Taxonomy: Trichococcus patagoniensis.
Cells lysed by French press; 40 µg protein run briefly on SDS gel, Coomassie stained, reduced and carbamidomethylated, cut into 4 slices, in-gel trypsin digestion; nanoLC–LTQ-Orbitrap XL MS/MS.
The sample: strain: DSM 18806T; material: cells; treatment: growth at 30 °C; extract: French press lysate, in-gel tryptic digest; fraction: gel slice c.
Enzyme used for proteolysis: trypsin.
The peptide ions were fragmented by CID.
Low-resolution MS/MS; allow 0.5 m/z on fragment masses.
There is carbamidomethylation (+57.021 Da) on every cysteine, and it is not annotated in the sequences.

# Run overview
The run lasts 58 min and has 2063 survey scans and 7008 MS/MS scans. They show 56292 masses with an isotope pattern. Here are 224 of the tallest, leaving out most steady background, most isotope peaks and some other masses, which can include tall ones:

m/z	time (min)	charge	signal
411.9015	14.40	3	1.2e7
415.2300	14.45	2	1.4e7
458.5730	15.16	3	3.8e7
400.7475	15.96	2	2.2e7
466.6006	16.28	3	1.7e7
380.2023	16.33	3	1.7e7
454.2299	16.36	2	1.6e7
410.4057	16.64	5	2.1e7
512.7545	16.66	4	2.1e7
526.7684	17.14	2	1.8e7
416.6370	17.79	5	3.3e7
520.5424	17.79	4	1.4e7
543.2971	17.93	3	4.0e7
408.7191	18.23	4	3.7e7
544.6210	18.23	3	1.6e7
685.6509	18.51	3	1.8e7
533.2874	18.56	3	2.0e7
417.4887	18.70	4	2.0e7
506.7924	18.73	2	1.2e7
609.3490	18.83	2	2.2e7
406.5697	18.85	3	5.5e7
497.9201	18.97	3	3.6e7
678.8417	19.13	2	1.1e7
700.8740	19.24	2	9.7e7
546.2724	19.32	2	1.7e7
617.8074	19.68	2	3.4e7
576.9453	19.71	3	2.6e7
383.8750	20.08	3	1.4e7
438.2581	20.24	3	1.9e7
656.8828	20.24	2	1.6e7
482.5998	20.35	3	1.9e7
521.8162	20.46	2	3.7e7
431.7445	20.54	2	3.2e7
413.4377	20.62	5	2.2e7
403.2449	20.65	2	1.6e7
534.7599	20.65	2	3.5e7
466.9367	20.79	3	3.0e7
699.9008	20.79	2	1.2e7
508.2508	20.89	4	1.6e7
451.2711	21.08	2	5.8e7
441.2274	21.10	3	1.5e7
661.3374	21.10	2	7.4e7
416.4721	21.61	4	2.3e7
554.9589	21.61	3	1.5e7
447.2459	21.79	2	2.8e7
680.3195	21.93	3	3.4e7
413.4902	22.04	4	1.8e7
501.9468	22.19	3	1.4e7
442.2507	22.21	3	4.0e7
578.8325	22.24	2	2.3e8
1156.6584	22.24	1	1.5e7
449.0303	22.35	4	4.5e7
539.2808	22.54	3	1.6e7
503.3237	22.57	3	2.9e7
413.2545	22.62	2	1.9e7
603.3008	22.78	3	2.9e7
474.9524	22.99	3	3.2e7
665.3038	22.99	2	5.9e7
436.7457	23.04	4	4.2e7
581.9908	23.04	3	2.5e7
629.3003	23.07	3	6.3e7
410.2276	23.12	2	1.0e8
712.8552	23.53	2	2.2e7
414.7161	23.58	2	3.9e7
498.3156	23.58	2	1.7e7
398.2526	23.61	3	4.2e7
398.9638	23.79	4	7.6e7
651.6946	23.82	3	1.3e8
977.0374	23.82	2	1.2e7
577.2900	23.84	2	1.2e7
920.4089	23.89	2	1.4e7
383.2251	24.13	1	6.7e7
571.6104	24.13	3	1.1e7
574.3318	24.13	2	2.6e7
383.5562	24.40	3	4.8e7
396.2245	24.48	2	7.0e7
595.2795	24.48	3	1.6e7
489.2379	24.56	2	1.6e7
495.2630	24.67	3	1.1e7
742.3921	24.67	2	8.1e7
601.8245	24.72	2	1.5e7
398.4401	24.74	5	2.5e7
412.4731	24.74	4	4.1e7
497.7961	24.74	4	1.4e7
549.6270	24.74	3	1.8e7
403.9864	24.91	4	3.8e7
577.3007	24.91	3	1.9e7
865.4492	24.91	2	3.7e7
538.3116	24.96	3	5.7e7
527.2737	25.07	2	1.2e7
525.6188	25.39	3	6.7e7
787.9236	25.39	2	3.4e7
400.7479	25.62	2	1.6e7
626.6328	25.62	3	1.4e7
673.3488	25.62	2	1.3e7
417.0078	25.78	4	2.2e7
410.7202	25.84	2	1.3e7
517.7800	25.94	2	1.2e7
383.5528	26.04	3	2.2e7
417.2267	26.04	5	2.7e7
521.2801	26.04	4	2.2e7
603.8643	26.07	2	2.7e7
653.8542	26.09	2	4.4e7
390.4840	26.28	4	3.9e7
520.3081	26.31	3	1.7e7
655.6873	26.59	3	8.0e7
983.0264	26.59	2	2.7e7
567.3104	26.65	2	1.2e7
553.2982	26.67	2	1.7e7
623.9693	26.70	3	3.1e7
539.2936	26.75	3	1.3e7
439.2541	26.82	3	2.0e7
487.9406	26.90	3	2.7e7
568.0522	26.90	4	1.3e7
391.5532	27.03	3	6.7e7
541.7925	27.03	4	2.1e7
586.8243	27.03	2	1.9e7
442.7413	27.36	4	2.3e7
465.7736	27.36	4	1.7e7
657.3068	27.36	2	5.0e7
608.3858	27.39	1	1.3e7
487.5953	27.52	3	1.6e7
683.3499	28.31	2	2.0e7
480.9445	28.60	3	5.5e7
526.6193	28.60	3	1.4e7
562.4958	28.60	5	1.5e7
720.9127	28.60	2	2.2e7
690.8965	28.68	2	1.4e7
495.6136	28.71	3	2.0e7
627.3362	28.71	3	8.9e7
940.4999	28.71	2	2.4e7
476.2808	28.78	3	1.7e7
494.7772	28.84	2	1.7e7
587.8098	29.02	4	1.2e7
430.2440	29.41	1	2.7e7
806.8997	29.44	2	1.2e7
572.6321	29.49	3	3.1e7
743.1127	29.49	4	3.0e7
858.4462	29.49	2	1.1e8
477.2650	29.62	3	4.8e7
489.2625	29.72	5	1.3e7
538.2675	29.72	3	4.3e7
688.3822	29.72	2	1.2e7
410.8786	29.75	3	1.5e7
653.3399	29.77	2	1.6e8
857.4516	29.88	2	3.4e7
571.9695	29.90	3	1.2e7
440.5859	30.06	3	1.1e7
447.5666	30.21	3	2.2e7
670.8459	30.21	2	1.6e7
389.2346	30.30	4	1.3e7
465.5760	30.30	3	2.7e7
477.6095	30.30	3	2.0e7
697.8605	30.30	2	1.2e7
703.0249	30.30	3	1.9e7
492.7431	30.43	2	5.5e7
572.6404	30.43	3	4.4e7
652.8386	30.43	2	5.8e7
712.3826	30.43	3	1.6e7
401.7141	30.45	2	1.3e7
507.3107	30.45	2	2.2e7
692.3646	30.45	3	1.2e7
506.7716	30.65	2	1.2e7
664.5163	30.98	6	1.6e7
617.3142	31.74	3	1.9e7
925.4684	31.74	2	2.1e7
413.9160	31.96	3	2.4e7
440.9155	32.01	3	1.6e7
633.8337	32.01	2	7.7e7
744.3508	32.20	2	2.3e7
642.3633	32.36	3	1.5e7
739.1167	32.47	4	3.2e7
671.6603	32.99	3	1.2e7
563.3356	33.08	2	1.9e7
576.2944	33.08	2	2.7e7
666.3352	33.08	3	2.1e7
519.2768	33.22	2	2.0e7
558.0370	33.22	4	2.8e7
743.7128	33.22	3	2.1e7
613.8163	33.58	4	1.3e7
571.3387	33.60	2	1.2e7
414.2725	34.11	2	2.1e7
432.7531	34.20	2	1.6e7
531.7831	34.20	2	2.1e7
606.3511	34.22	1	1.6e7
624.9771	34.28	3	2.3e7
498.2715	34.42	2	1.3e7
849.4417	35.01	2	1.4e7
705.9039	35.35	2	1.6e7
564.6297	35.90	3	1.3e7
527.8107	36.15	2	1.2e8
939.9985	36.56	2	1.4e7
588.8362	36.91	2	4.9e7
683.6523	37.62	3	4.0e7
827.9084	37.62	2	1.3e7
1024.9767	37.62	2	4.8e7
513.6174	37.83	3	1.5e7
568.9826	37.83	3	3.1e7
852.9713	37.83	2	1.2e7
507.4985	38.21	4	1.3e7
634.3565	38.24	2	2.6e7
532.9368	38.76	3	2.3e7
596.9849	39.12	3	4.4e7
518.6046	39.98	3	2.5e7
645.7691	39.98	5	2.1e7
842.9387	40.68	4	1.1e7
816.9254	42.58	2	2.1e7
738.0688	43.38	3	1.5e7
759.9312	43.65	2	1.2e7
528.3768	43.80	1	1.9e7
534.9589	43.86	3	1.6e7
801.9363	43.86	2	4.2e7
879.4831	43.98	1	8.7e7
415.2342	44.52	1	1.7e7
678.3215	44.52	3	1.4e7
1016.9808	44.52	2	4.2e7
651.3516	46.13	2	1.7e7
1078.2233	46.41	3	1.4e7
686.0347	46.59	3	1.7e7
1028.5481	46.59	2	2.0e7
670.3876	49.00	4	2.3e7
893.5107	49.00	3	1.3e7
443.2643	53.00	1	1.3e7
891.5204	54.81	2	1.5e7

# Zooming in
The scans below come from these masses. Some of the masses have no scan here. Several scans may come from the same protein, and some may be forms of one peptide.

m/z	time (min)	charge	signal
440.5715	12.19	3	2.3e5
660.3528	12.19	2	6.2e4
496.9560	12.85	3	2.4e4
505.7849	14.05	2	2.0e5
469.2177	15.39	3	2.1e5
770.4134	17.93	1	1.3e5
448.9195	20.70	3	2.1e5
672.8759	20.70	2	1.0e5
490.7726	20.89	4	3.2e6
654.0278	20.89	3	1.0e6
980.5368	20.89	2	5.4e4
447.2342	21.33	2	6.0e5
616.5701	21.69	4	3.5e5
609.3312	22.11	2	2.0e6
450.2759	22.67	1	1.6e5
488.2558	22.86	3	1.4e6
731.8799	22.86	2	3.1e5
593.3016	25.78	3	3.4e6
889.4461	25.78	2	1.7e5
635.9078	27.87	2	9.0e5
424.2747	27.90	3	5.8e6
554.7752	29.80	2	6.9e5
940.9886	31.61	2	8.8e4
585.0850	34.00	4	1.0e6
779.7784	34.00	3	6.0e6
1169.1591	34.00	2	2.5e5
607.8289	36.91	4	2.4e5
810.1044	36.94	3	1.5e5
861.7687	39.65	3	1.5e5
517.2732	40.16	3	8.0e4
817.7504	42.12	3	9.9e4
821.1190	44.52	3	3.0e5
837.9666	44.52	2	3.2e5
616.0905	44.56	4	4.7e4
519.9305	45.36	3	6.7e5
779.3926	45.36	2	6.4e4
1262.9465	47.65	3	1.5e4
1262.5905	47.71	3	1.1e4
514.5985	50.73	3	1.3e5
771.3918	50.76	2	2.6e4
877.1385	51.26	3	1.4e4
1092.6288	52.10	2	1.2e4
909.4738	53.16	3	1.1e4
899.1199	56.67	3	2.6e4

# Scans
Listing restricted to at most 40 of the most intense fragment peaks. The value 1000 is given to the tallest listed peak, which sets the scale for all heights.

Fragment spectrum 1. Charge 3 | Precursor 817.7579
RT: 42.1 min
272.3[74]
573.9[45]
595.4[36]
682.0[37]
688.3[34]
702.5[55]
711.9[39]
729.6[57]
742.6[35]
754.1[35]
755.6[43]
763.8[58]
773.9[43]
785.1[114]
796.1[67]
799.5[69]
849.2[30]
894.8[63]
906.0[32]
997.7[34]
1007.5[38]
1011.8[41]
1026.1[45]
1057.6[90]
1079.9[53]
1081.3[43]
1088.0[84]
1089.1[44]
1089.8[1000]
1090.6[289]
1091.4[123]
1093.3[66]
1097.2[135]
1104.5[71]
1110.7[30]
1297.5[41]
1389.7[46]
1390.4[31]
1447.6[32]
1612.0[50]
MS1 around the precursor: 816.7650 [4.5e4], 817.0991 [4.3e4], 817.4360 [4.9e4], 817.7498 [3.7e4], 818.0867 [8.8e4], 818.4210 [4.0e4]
Peak assignments: no ion series assigned
Possible peptides: no reliable match

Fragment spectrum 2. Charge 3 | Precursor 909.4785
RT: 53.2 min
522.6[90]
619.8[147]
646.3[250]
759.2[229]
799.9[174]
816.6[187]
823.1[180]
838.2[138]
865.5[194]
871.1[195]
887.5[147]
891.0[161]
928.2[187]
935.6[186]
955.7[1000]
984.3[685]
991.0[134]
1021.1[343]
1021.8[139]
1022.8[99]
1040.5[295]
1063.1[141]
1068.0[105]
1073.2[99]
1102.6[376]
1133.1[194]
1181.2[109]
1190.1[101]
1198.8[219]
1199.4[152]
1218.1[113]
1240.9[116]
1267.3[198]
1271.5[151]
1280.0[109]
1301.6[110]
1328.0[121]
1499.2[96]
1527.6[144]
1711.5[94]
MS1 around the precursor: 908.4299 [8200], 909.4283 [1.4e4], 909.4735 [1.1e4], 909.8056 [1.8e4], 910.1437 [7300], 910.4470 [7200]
Peak assignments:
  646.3 y6
  799.9 b16(2+)
  816.6 y8
  887.5 y9
  955.7 b19(2+)
  984.3 b20(2+)
  1021.1 y20-H2O(2+)
  1040.5 a11
  1198.8 y23-H2O(2+)
Possible peptides:
1. AGLAPEEVDSVIFGNVLQAGIGQNTAR, probable

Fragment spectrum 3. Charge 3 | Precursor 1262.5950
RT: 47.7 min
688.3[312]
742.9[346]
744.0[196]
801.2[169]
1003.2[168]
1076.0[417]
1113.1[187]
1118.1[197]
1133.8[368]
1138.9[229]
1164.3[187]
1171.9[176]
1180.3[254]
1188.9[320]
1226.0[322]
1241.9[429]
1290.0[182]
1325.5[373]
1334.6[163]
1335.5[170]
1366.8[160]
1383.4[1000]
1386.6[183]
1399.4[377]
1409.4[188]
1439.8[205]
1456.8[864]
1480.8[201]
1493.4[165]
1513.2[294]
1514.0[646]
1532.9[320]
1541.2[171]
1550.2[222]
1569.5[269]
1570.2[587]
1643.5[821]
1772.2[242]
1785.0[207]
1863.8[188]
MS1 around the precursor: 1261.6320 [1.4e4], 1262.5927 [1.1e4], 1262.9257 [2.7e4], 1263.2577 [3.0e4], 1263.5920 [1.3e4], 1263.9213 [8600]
Peak assignments:
  688.3 y6
  801.2 y7
  1133.8 y19(2+)
  1138.9 y30(3+)
  1180.3 b21-H2O(2+)
  1188.9 b21(2+)
  1226.0 y21(2+)
  1290.0 y23(2+)
  1325.5 y24(2+)
  1334.6 b23(2+)
  1335.5 b12
  1383.4 y25(2+)
  1456.8 y26(2+)
  1493.4 b26(2+)
  1513.2 y27(2+)
  1550.2 b27(2+)
  1570.2 y28(2+)
  1643.5 y29(2+)
  1772.2 y31(2+)
  1785.0 b31(2+)
Possible peptides:
1. ENEQFLLM[Oxidation]DAGANADCKPENIYQFGLLGSYYAK, secure

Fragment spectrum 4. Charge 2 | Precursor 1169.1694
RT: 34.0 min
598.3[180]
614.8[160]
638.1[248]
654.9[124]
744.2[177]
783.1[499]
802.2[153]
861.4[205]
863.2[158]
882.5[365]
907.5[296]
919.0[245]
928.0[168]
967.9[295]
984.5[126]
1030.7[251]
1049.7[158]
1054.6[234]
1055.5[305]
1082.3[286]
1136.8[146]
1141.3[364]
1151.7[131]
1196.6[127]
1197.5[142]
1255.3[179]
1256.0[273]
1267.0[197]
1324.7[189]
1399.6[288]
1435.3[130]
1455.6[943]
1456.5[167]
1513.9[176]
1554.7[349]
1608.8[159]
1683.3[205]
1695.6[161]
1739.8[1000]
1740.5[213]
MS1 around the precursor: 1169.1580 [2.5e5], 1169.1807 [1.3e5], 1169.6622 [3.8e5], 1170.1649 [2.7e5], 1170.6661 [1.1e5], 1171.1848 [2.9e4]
Peak assignments:
  598.3 y5
  638.1 b7-NH3
  783.1 b8 or y7
  882.5 b9
  919.0 b19(2+)
  1054.6 y10
  1082.3 b11
  1141.3 y11
  1196.6 b12
  1255.3 y12
  1455.6 y14
  1456.5 y14 iso1
  1554.7 y15
  1608.8 b17-NH3
  1739.8 b18
Possible peptides:
1. LLNAGADKVSLNSSALANPQLIK, probable

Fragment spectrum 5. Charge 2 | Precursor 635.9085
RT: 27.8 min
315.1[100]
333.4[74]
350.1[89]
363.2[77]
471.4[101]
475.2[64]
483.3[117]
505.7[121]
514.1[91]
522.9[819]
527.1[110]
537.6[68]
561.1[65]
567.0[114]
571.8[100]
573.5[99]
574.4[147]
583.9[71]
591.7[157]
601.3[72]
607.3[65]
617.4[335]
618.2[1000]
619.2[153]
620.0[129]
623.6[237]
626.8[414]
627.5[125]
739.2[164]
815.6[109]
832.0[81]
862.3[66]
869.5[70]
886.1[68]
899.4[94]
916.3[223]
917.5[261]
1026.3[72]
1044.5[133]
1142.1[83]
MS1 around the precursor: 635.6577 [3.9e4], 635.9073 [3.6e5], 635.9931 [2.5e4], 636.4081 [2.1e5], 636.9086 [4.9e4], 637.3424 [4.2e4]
Peak assignments:
  522.9 y10(2+)
  574.4 y6
  626.8 precursor-H2O(2+)
  815.6 y8
  869.5 a8
  899.4 y9-NH3
  916.3 y9
  1044.5 y10
Possible peptides:
1. LIKTQLLSGGLK, probable

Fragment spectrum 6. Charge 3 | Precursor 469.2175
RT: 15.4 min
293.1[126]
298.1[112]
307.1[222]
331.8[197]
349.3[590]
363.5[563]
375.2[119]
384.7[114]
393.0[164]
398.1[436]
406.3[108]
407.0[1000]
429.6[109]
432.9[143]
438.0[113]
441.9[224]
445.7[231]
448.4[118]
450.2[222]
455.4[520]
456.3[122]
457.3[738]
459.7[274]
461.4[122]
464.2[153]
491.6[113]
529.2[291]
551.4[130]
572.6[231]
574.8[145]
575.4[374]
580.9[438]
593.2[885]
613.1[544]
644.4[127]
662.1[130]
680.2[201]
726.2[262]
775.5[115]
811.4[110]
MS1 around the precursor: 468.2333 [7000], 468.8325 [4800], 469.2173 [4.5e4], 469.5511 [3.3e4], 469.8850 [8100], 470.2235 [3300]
Peak assignments:
  307.1 b6(2+)
  349.3 y3
  363.5 b7(2+)
  407.0 b8(2+)
  464.2 y4
  529.2 b10(2+)
  572.6 b11(2+)
  593.2 y5
  613.1 b6
  680.2 y6
  726.2 b7
Possible peptides:
1. THGGIM[Oxidation]LSEDSSR, secure

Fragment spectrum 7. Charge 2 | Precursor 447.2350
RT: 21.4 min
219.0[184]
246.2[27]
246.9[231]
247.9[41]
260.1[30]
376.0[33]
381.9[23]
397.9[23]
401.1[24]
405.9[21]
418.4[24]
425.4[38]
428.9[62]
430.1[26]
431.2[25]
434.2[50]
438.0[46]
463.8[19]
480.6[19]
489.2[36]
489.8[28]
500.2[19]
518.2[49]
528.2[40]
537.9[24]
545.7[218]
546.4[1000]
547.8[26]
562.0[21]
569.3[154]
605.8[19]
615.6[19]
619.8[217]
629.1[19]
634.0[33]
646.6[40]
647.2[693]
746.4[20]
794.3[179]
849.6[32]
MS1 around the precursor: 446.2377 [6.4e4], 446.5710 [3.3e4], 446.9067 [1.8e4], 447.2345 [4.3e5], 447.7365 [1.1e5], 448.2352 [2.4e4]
Peak assignments:
  219.0 a2
  246.9 b2
  260.1 y2
  376.0 b3
  500.2 y4-H2O
  518.2 y4
  647.2 y5
  794.3 y6
Possible peptides:
1. VFEEELK, probable

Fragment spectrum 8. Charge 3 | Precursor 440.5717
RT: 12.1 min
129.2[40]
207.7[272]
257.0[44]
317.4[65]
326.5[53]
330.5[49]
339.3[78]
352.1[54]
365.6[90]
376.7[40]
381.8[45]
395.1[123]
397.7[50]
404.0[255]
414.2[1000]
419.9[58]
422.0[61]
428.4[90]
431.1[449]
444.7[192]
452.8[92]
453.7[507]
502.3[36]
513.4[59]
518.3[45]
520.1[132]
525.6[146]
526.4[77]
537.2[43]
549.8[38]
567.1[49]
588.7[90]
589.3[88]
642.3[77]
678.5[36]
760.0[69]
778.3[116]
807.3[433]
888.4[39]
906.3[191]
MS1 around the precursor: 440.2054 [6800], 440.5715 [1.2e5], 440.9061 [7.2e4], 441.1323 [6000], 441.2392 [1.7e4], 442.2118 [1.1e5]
Peak assignments:
  207.7 y4(2+)
  365.6 y7(2+)
  395.1 b7-H2O(2+)
  404.0 b7(2+)
  414.2 y4
  444.7 b8-H2O(2+)
  453.7 b8(2+)
  502.3 b9(2+)
  513.4 y5
  642.3 y6
  807.3 b7
  888.4 b8-H2O
  906.3 b8
Possible peptides:
1. KITM[Oxidation]TSEVPAAR, probable

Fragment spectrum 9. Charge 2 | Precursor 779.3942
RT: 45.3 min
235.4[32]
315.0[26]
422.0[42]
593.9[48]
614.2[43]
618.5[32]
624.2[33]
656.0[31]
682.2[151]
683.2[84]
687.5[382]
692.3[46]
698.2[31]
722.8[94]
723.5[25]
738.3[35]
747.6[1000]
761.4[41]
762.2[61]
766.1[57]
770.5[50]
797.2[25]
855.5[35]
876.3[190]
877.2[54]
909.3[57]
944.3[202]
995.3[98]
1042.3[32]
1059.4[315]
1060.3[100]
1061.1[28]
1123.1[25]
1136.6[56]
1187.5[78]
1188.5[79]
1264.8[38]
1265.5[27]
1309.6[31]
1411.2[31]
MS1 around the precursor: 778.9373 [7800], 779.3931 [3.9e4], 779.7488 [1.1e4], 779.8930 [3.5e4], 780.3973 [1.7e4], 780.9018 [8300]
Peak assignments:
  422.0 y4
  614.2 b5
  682.2 y6
  683.2 y6 iso1
  687.5 y11(2+)
  722.8 y12(2+)
  761.4 b6
  770.5 precursor-H2O(2+)
  797.2 y7
  876.3 b7
  877.2 b7 iso1
  944.3 y8
  995.3 a8
  1042.3 y9-NH3
  1059.4 y9
  1060.3 y9 iso1
  1136.6 b9
  1187.5 y10
  1264.8 b11
Possible peptides:
1. LAWKDFDFLGAM[Oxidation]K, secure

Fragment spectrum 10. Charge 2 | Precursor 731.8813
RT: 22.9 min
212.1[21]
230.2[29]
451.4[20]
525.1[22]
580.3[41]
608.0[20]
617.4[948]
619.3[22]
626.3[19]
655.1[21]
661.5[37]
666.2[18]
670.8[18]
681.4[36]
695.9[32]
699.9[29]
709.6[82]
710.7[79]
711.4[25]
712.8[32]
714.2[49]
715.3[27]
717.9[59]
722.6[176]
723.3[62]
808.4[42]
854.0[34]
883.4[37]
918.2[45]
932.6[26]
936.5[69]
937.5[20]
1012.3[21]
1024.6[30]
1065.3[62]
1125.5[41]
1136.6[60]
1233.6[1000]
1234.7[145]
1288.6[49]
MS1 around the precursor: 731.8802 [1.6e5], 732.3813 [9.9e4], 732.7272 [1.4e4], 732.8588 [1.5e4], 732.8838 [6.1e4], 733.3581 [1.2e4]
Peak assignments:
  212.1 b2-H2O
  230.2 b2
  451.4 y3
  580.3 y4
  617.4 y10(2+)
  681.4 y11(2+)
  709.6 y5
  722.6 precursor-H2O(2+)
  808.4 y6
  883.4 b8
  936.5 y7
  937.5 y7 iso1
  1065.3 y8
  1125.5 b10
  1136.6 y9
  1233.6 y10
  1234.7 y10 iso1
  1288.6 b11
Possible peptides:
1. TKPAEQVEELYR, secure

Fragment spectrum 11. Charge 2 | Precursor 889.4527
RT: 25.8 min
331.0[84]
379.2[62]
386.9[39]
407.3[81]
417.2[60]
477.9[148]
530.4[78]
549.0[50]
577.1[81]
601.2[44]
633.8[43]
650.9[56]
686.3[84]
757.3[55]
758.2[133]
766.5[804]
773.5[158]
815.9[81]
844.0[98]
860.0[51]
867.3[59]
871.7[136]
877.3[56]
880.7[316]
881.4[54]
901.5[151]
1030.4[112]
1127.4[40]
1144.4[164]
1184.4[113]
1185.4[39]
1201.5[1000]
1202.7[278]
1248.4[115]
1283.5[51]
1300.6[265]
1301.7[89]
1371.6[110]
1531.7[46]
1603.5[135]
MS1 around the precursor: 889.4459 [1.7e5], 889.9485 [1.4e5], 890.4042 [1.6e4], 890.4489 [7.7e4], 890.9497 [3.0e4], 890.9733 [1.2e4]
Peak assignments:
  379.2 a3
  407.3 b3
  417.2 y3
  477.9 b4
  530.4 y4
  549.0 a5
  577.1 b5
  601.2 y10(2+)
  650.9 y11(2+)
  686.3 y12(2+)
  757.3 y13-H2O(2+)
  766.5 y13(2+)
  773.5 y6
  815.9 y14(2+)
  860.0 b8-NH3
  877.3 b8
  880.7 precursor-H2O(2+)
  901.5 y7
  1030.4 y8
  1127.4 y9-NH3
  1144.4 y9
  1184.4 y10-NH3
  1185.4 y10-NH3 iso1
  1201.5 y10
  1202.7 y10 iso1
  1248.4 b11
  1283.5 y11-NH3
  1300.6 y11
  1301.7 y11 iso1
  1371.6 y12
  1531.7 y13
  1603.5 b14
Possible peptides:
1. FVCAVGNEKNELLER, secure

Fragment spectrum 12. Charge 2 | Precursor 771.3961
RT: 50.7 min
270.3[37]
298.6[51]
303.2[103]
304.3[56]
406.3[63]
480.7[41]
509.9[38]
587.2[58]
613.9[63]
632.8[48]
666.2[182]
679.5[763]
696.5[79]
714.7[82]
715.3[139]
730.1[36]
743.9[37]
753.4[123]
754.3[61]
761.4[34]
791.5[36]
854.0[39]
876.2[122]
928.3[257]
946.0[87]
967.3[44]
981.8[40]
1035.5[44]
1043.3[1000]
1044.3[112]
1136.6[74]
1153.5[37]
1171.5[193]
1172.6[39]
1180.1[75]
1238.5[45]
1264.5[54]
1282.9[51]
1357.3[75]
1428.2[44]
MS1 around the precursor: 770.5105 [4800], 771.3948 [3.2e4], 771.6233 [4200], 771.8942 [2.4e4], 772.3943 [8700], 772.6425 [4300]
Compared with scan 9, the neutral mass is about 16.00 Da lighter. Shared peaks include that scan's b6, b7, b9 and b11. Shifted by that mass: scan 9's y4 to 406.3, y6 to 666.2, y8 to 928.3, y9 to 1043.3, y10 to 1171.5.
Peak assignments:
  406.3 y4
  666.2 y6
  679.5 y11(2+)
  715.3 y12(2+)
  761.4 b6
  876.2 b7
  928.3 y8
  1043.3 y9
  1044.3 y9 iso1
  1136.6 b9
  1153.5 y10-H2O
  1171.5 y10
  1172.6 y10 iso1
  1264.5 b11
  1357.3 y11
Possible peptides:
1. LAWKDFDFLGAMK, secure

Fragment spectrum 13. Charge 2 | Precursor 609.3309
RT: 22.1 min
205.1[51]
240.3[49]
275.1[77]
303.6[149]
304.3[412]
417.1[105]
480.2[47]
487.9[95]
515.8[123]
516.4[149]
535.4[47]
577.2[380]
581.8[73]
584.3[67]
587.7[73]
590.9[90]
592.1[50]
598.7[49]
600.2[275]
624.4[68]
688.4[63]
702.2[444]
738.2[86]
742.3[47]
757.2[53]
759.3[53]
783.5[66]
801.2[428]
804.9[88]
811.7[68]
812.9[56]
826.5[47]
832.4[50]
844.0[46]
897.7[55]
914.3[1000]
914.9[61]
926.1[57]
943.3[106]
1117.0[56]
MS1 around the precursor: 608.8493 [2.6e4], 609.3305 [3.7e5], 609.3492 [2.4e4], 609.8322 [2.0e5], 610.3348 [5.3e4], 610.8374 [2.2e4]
Peak assignments:
  205.1 b2
  275.1 y2
  304.3 b3
  417.1 b4
  516.4 b5
  600.2 precursor-H2O(2+)
  702.2 y6
  742.3 b7-NH3
  759.3 b7
  801.2 y7
  914.3 y8
  943.3 b9
Possible peptides:
1. M[Oxidation]GVLVNEAIQK, secure

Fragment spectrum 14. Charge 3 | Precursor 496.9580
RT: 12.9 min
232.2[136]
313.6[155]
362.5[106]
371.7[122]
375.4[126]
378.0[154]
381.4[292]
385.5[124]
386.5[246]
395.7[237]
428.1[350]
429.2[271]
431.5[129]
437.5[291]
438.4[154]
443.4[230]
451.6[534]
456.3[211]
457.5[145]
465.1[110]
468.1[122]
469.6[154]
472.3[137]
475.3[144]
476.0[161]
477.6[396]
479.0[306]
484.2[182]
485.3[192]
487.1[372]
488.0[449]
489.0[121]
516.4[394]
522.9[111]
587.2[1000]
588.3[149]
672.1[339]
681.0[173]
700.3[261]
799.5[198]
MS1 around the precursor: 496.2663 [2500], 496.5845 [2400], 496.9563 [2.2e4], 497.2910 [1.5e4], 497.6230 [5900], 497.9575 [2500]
Peak assignments:
  395.7 b7(2+)
  451.6 b8(2+)
  456.3 b4
  487.1 b9(2+)
  516.4 y5
  522.9 b10(2+)
  587.2 y6 or b11(2+)
  672.1 b13(2+)
  681.0 y13(2+)
  700.3 y7
  799.5 y8
Possible peptides:
1. KKQASM[Oxidation]VLAAQAVK, secure

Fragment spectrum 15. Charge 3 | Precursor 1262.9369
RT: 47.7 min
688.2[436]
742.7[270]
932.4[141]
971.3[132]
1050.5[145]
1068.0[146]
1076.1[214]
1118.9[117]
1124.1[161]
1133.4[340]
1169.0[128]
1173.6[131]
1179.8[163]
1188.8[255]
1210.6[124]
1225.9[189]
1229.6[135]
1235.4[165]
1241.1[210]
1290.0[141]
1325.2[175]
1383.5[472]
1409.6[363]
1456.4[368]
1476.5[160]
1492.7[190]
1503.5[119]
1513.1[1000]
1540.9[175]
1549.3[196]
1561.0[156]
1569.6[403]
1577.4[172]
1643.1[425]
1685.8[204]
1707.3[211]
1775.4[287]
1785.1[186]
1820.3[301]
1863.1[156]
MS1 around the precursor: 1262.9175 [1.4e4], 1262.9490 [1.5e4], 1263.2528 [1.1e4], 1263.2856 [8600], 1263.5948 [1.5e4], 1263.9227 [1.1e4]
Peak assignments:
  688.2 y6
  932.4 y16(2+)
  971.3 y9
  1133.4 y19(2+)
  1169.0 y20(2+)
  1225.9 y21(2+)
  1229.6 y11-NH3
  1290.0 y23(2+)
  1383.5 y25(2+)
  1409.6 y12
  1456.4 y26(2+)
  1492.7 a14
  1513.1 y27(2+)
  1540.9 b27-H2O(2+)
  1569.6 y28(2+) or b28-H2O(2+)
  1643.1 y29(2+)
  1707.3 y30(2+)
  1785.1 b31(2+)
  1820.3 b32(2+)
  1863.1 y16
Possible peptides:
1. ENEQFLLM[Oxidation]DAGANADCKPENIYQFGLLGSYYAK isolated at M+1, secure

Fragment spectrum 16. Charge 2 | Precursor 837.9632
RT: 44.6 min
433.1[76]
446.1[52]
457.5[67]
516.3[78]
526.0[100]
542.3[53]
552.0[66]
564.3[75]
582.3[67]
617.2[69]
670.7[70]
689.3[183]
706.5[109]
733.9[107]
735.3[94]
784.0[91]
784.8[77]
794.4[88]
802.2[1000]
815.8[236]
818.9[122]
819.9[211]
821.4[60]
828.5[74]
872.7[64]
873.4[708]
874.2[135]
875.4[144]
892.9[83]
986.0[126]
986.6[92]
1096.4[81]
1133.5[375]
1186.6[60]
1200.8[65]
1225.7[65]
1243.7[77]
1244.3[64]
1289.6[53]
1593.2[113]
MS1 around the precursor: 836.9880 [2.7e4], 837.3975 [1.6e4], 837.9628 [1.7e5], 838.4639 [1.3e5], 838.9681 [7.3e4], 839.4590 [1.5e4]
Peak assignments:
  542.3 b5
  689.3 b6
  802.2 b7
  873.4 y9
  874.2 y9 iso1
  986.6 y10
  1133.5 y11
Possible peptides:
1. TAQQLFIPMTIGGGIK, probable

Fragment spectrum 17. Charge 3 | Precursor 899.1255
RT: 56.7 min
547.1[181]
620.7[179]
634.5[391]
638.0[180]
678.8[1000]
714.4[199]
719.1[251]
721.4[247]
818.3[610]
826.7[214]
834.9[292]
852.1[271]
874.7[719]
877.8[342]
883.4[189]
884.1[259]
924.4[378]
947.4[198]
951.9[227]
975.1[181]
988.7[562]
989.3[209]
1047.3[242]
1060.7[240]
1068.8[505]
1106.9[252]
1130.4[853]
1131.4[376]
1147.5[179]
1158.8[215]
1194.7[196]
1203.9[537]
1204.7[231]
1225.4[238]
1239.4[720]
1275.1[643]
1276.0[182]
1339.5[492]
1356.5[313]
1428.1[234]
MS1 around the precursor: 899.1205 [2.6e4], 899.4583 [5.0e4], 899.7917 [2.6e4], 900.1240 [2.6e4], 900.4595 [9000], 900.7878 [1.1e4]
Peak assignments:
  634.5 b12(2+)
  678.8 y13(2+)
  714.4 y14(2+)
  719.1 b14(2+) or y7
  818.3 b16(2+)
  874.7 b17(2+)
  924.4 b18(2+)
  947.4 y9
  975.1 y19-H2O(2+)
  988.7 b19(2+)
  1060.7 y10
  1130.4 b22(2+)
  1203.9 b23(2+)
  1239.4 b24(2+)
  1275.1 b25(2+)
  1339.5 b13
  1356.5 y13
Possible peptides:
1. MKIAVDAM[Dioxidation]GGDFAPQAIVEGILM[Oxidation]AAK, outside chance
2. M[Dioxidation]KIAVDAMGGDFAPQAIVEGILM[Oxidation]AAK, outside chance

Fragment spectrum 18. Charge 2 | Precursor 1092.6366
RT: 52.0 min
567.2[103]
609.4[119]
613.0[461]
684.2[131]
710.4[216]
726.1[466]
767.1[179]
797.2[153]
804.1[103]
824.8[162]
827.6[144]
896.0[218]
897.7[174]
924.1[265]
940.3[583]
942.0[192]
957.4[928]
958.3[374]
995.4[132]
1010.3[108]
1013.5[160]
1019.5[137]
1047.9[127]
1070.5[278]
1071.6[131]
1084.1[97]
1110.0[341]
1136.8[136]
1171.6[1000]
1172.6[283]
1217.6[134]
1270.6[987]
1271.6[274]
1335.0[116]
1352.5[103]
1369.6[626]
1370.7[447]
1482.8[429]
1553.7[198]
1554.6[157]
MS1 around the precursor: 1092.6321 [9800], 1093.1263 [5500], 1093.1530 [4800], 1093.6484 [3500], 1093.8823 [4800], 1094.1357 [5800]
Peak assignments:
  684.2 b7-H2O
  797.2 b8-H2O
  940.3 y17(2+)
  957.4 y8
  958.3 y8 iso1
  995.4 b10-H2O
  1013.5 b10 or y18(2+)
  1019.5 b19(2+)
  1070.5 y9
  1071.6 y9 iso1
  1171.6 y10
  1172.6 y10 iso1
  1270.6 y11
  1271.6 y11 iso1
  1369.6 y12
  1370.7 y12 iso1
  1482.8 y13
  1553.7 y14
  1554.6 y14 iso1
Possible peptides:
1. ASFPEVALVVTIPEKELLTK, probable

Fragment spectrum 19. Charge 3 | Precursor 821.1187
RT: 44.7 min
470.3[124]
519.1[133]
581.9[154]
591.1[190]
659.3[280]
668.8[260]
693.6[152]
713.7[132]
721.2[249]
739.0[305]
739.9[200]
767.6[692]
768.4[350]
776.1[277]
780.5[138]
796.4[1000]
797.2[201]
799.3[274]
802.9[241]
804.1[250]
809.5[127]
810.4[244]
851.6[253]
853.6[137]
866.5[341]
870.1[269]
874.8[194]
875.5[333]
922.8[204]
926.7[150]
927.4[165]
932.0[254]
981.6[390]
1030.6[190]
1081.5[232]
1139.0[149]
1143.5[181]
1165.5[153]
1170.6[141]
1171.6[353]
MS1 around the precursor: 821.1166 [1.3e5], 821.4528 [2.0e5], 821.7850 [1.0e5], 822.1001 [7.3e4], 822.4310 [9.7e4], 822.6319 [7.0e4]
Peak assignments:
  668.8 y12(2+)
  767.6 y14(2+)
  796.4 y15(2+)
  875.5 y17(2+)
  927.4 b10
  932.0 y18(2+)
  981.6 y19(2+)
  1081.5 y21(2+)
  1139.0 y22(2+)
Possible peptides:
1. LADLSVLTGGPTPPNPAELLSSRR, probable

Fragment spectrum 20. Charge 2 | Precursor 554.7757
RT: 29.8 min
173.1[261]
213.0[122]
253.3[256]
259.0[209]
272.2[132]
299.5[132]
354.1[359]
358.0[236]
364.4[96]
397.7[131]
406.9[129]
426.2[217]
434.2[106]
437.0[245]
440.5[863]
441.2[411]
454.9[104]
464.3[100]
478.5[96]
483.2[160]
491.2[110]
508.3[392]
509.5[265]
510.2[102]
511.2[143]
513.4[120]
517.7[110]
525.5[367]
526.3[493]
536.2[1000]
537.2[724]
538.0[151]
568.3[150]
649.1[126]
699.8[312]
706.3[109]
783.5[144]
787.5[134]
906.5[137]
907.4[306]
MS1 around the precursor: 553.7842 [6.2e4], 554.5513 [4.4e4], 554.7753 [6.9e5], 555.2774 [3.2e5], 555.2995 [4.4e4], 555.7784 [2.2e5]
Peak assignments:
  213.0 b2
  299.5 y4(2+)
  783.5 y6
  787.5 b7
Possible peptides:
1. VLLADCDFR, probable

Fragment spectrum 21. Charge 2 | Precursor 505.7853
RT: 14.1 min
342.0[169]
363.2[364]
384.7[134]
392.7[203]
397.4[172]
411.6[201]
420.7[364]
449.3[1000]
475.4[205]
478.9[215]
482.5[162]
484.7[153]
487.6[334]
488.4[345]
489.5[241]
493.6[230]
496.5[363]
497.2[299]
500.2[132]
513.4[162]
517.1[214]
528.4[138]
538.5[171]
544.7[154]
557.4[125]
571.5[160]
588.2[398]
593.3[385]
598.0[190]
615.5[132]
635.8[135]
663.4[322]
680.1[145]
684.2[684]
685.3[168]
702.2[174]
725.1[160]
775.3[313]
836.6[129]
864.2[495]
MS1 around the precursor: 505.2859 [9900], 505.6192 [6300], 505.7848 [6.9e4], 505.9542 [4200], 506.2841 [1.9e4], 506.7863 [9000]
Peak assignments:
  363.2 y7(2+)
  420.7 y8(2+)
  449.3 y9(2+)
  496.5 precursor-H2O(2+)
  500.2 y5-NH3
  517.1 y5
  588.2 y6
  593.3 b6
  680.1 b7
  725.1 y7
  864.2 b9
Possible peptides:
1. IGDHAVSIAK, secure

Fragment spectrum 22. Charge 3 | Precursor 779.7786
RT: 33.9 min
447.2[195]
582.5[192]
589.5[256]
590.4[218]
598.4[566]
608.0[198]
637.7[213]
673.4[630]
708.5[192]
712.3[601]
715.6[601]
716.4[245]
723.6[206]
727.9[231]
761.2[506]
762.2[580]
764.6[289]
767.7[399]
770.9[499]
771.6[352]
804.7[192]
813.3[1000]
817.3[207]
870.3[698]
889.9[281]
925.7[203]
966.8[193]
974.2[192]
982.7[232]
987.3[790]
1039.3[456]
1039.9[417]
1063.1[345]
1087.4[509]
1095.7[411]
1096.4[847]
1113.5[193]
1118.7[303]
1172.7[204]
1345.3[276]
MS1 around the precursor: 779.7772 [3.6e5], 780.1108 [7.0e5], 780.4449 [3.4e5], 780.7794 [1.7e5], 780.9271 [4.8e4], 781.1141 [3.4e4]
Peak assignments:
  598.4 y5
  712.3 y6
  804.7 b17-H2O(2+)
  813.3 b17(2+)
  870.3 b18(2+)
  974.2 b20-H2O(2+)
  1039.9 b21(2+)
  1096.4 b22(2+)
Possible peptides:
1. LLNAGADKVSLNSSALANPQLIK, uncertain

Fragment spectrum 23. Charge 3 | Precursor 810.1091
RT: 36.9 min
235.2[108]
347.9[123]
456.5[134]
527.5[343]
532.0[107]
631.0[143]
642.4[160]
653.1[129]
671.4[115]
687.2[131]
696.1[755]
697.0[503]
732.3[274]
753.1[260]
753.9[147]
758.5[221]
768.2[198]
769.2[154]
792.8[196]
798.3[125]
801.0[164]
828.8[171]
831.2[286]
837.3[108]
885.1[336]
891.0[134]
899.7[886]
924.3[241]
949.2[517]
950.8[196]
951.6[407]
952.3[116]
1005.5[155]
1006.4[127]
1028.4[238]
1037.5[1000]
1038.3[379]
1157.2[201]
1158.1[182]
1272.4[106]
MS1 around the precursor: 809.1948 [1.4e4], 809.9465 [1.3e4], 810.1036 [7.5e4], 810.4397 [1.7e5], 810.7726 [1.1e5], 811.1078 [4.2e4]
Peak assignments:
  347.9 b3
  527.5 y5
  532.0 b5
  642.4 y6
  687.2 y13-H2O(2+)
  696.1 y13(2+)
  732.3 y21(3+)
  753.1 y14(2+)
  758.5 b14(2+)
  768.2 b7
  831.2 y16(2+)
  837.3 b16(2+)
  885.1 b17-H2O(2+)
  899.7 y17(2+)
  924.3 b9
  949.2 y18(2+)
  951.6 b18(2+)
  1005.5 y19(2+)
  1028.4 y10
  1037.5 b10
  1038.3 b10 iso1
Possible peptides:
1. AYLALVHGVIPHEDGTIDAPIAR, secure

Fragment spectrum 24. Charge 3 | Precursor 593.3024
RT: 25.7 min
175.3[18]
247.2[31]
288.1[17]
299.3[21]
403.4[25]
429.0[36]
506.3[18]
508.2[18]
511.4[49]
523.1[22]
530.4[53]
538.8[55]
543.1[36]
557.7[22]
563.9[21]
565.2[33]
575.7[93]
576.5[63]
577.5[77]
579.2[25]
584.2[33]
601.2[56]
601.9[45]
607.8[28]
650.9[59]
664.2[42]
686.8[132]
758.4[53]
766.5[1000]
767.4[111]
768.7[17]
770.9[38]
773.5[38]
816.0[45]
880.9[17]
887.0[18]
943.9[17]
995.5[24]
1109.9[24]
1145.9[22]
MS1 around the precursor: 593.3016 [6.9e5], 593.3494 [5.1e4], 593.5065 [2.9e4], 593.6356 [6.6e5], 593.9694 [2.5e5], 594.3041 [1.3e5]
Same neutral mass as scan 11, at another charge and at about the same time. Recurring here: scan 11's b5, y4, y6, y10(2+), y11(2+), y12(2+), y13(2+) and y14(2+).
Peak assignments:
  247.2 b2
  530.4 y4
  563.9 y9-H2O(2+)
  577.5 b5
  601.2 y10(2+)
  650.9 y11(2+)
  686.8 y12(2+)
  766.5 y13(2+)
  773.5 y6
  816.0 y14(2+)
Possible peptides:
1. FVCAVGNEKNELLER, secure

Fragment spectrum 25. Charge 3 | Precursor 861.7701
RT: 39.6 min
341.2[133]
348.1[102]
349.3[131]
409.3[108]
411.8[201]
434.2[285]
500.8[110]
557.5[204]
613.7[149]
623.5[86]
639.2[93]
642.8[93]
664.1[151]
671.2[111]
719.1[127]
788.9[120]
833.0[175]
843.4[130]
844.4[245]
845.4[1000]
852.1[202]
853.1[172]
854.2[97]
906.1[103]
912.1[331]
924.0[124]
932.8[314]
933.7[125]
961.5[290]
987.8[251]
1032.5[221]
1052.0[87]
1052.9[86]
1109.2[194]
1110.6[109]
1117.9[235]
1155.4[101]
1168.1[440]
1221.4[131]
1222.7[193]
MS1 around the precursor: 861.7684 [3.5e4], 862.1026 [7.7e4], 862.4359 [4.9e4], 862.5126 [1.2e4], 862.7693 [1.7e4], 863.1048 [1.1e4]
Peak assignments:
  349.3 y3
  833.0 b16(2+)
  844.4 b8-H2O
  845.4 b8-NH3
  924.0 b18-H2O(2+)
  932.8 b18(2+)
  961.5 b19(2+)
  1032.5 a10
  1109.2 b22-H2O(2+)
Possible peptides:
1. IEGHPDNVTPAITGDFTVGTVLDSK, uncertain

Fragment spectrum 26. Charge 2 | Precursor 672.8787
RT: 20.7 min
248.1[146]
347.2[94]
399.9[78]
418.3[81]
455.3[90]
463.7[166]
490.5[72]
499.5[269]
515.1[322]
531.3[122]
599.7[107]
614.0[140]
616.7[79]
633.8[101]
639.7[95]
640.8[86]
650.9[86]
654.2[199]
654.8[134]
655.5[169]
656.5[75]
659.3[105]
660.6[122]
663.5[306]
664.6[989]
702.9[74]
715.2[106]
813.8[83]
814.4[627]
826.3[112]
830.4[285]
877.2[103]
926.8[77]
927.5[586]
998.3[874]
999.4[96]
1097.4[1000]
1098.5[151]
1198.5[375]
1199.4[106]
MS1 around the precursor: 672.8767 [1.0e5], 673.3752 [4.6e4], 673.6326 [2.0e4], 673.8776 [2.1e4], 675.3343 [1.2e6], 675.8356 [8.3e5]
Peak assignments:
  248.1 y2
  347.2 y3
  399.9 b3
  418.3 y4
  515.1 b4
  531.3 y5
  599.7 b11(2+)
  614.0 b5
  663.5 precursor-H2O(2+)
  664.6 precursor-NH3(2+)
  715.2 b6
  814.4 b7
  830.4 y8
  927.5 b8
  998.3 b9
  999.4 b9 iso1
  1097.4 b10
  1098.5 b10 iso1
  1198.5 b11
  1199.4 b11 iso1
Possible peptides:
1. NREDVTVIAVTK, secure

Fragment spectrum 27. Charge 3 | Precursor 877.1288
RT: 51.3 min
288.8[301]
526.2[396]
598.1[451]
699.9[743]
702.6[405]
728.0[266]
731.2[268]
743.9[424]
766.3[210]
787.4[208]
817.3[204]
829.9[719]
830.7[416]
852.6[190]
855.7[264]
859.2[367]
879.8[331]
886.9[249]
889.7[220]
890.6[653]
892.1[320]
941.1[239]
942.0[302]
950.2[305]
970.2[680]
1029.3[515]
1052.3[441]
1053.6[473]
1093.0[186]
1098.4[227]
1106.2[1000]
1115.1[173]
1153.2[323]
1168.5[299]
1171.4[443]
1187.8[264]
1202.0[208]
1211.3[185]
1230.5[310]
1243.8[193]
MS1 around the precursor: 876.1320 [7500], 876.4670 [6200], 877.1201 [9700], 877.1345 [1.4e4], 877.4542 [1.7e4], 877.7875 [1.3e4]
Peak assignments:
  731.2 b6
  941.1 y18-H2O(2+)
  950.2 y18(2+)
  1029.3 b19(2+)
  1106.2 b21-H2O(2+)
  1115.1 b21(2+)
  1171.4 b22(2+)
  1202.0 y22(2+)
Possible peptides:
1. ILFLDEPAAGM[Oxidation]NPQETAELTALIR, uncertain

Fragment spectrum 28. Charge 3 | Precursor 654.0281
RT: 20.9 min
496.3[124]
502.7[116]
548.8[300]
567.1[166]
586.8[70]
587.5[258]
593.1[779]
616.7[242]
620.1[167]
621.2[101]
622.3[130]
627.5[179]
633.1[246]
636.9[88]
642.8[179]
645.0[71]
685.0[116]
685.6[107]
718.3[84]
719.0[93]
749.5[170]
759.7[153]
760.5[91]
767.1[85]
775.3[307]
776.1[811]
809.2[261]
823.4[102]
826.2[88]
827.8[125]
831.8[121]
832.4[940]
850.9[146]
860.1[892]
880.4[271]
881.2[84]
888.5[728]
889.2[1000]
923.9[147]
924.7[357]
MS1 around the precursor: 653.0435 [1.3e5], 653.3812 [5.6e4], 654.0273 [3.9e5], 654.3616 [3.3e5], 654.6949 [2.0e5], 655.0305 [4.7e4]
Peak assignments:
  586.8 y17-H2O(3+)
  593.1 y17(3+)
  633.1 y12(2+)
  775.3 y15(2+)
  832.4 y16(2+)
  888.5 y17(2+)
Possible peptides:
1. IALLNNGSEATKGSELSKK, probable

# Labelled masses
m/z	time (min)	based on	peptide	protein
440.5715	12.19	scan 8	KITM[Oxidation]TSEVPAAR	thrB
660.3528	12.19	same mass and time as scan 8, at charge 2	KITM[Oxidation]TSEVPAAR	thrB
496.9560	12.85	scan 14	KKQASM[Oxidation]VLAAQAVK	plsX
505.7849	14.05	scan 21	IGDHAVSIAK	Phosphate-specific transport system accessory protein PhoU (A0A2T5IMG2)
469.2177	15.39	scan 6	THGGIM[Oxidation]LSEDSSR	DeoR family transcriptional regulator (A0A2T5IJ15)
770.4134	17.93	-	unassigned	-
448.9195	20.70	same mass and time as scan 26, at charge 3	NREDVTVIAVTK	Pyridoxal phosphate homeostasis protein (A0A2T5IR39)
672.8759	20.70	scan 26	NREDVTVIAVTK	Pyridoxal phosphate homeostasis protein (A0A2T5IR39)
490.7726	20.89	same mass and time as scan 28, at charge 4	IALLNNGSEATKGSELSKK	plsX
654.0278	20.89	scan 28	IALLNNGSEATKGSELSKK	plsX
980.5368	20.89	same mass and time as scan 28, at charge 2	IALLNNGSEATKGSELSKK	plsX
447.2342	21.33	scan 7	VFEEELK	Phosphate-specific transport system accessory protein PhoU (A0A2T5IMG2)
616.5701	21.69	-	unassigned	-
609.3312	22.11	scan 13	M[Oxidation]GVLVNEAIQK	Phosphate-specific transport system accessory protein PhoU (A0A2T5IMG2)
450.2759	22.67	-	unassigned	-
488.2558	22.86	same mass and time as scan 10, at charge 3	TKPAEQVEELYR	Pyridoxal phosphate homeostasis protein (A0A2T5IR39)
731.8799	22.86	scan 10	TKPAEQVEELYR	Pyridoxal phosphate homeostasis protein (A0A2T5IR39)
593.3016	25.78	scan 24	FVCAVGNEKNELLER	Fructokinase (A0A2T5ID84)
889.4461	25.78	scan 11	FVCAVGNEKNELLER	Fructokinase (A0A2T5ID84)
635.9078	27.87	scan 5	LIKTQLLSGGLK	plsX
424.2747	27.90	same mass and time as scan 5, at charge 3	LIKTQLLSGGLK	plsX
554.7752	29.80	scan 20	VLLADCDFR	non-specific protein-tyrosine kinase (A0A2T5IQC1)
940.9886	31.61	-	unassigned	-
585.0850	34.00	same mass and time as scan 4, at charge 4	LLNAGADKVSLNSSALANPQLIK	hisF
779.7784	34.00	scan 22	LLNAGADKVSLNSSALANPQLIK (uncertain)	hisF, if the peptide is right
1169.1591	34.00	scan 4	LLNAGADKVSLNSSALANPQLIK	hisF
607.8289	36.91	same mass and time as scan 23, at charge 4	AYLALVHGVIPHEDGTIDAPIAR	Pseudouridine synthase (A0A2T5IL43)
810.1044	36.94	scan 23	AYLALVHGVIPHEDGTIDAPIAR	Pseudouridine synthase (A0A2T5IL43)
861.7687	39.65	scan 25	IEGHPDNVTPAITGDFTVGTVLDSK (only a guess)	thrB, if the peptide is right
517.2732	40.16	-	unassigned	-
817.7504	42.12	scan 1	unassigned	-
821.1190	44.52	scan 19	LADLSVLTGGPTPPNPAELLSSRR	non-specific protein-tyrosine kinase (A0A2T5IQC1)
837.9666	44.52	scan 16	TAQQLFIPMTIGGGIK	hisF
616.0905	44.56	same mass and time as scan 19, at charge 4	LADLSVLTGGPTPPNPAELLSSRR	non-specific protein-tyrosine kinase (A0A2T5IQC1)
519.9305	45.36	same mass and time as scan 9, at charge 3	LAWKDFDFLGAM[Oxidation]K	Fructokinase (A0A2T5ID84)
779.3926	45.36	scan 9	LAWKDFDFLGAM[Oxidation]K	Fructokinase (A0A2T5ID84)
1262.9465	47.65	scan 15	ENEQFLLM[Oxidation]DAGANADCKPENIYQFGLLGSYYAK isolated at M+1	plsX
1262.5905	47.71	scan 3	ENEQFLLM[Oxidation]DAGANADCKPENIYQFGLLGSYYAK	plsX
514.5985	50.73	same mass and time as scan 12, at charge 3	LAWKDFDFLGAMK	Fructokinase (A0A2T5ID84)
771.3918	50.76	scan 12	LAWKDFDFLGAMK	Fructokinase (A0A2T5ID84)
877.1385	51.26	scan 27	ILFLDEPAAGM[Oxidation]NPQETAELTALIR (uncertain)	Amino acid/amide ABC transporter ATP-binding protein 1 (HAAT family) (A0A2T5IMC4), if the peptide is right
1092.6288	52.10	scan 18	ASFPEVALVVTIPEKELLTK	thrB
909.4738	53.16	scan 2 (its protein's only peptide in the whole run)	AGLAPEEVDSVIFGNVLQAGIGQNTAR	acetyl-CoA C-acetyltransferase (A0A2T5IE06) (rests on one peptide)
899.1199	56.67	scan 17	MKIAVDAM[Dioxidation]GGDFAPQAIVEGILM[Oxidation]AAK (only a guess)	plsX, if the peptide is right

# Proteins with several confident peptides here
- Scans 3, 5, 14, 15 and 28: 4 peptides of Phosphate acyltransferase (plsX, A0A2T5IAE9). These scans cover residues 78-91, 136-168, 178-196 and 250-261 of its 346 residues. Scan 17 may belong here too.
- Scans 4 and 16: 2 peptides of Imidazole glycerol phosphate synthase subunit HisF (hisF, A0A2T5IDB3). These scans cover residues 69-84 and 92-114 of its 254 residues. Scan 22 may belong here too.
- Scans 7, 13 and 21: 3 peptides of Phosphate-specific transport system accessory protein PhoU (C8U37_106143, A0A2T5IMG2). These scans cover residues 4-10, 19-29 and 93-102 of its 222 residues.
- Scans 8 and 18: 2 peptides of Homoserine kinase (thrB, A0A2T5IR07). These scans cover residues 72-83 and 149-168 of its 289 residues. Scan 25 may belong here too.
- Scans 9, 11, 12 and 24: 2 peptides of Fructokinase (C8U37_1209, A0A2T5ID84). These scans cover residues 13-27 and 80-92 of its 286 residues.
- Scans 10 and 26: 2 peptides of Pyridoxal phosphate homeostasis protein (C8U37_101122, A0A2T5IR39). These scans cover residues 11-34 of its 214 residues.
- Scans 19 and 20: 2 peptides of non-specific protein-tyrosine kinase (C8U37_102130, A0A2T5IQC1). These scans cover residues 77-85 and 121-144 of its 235 residues.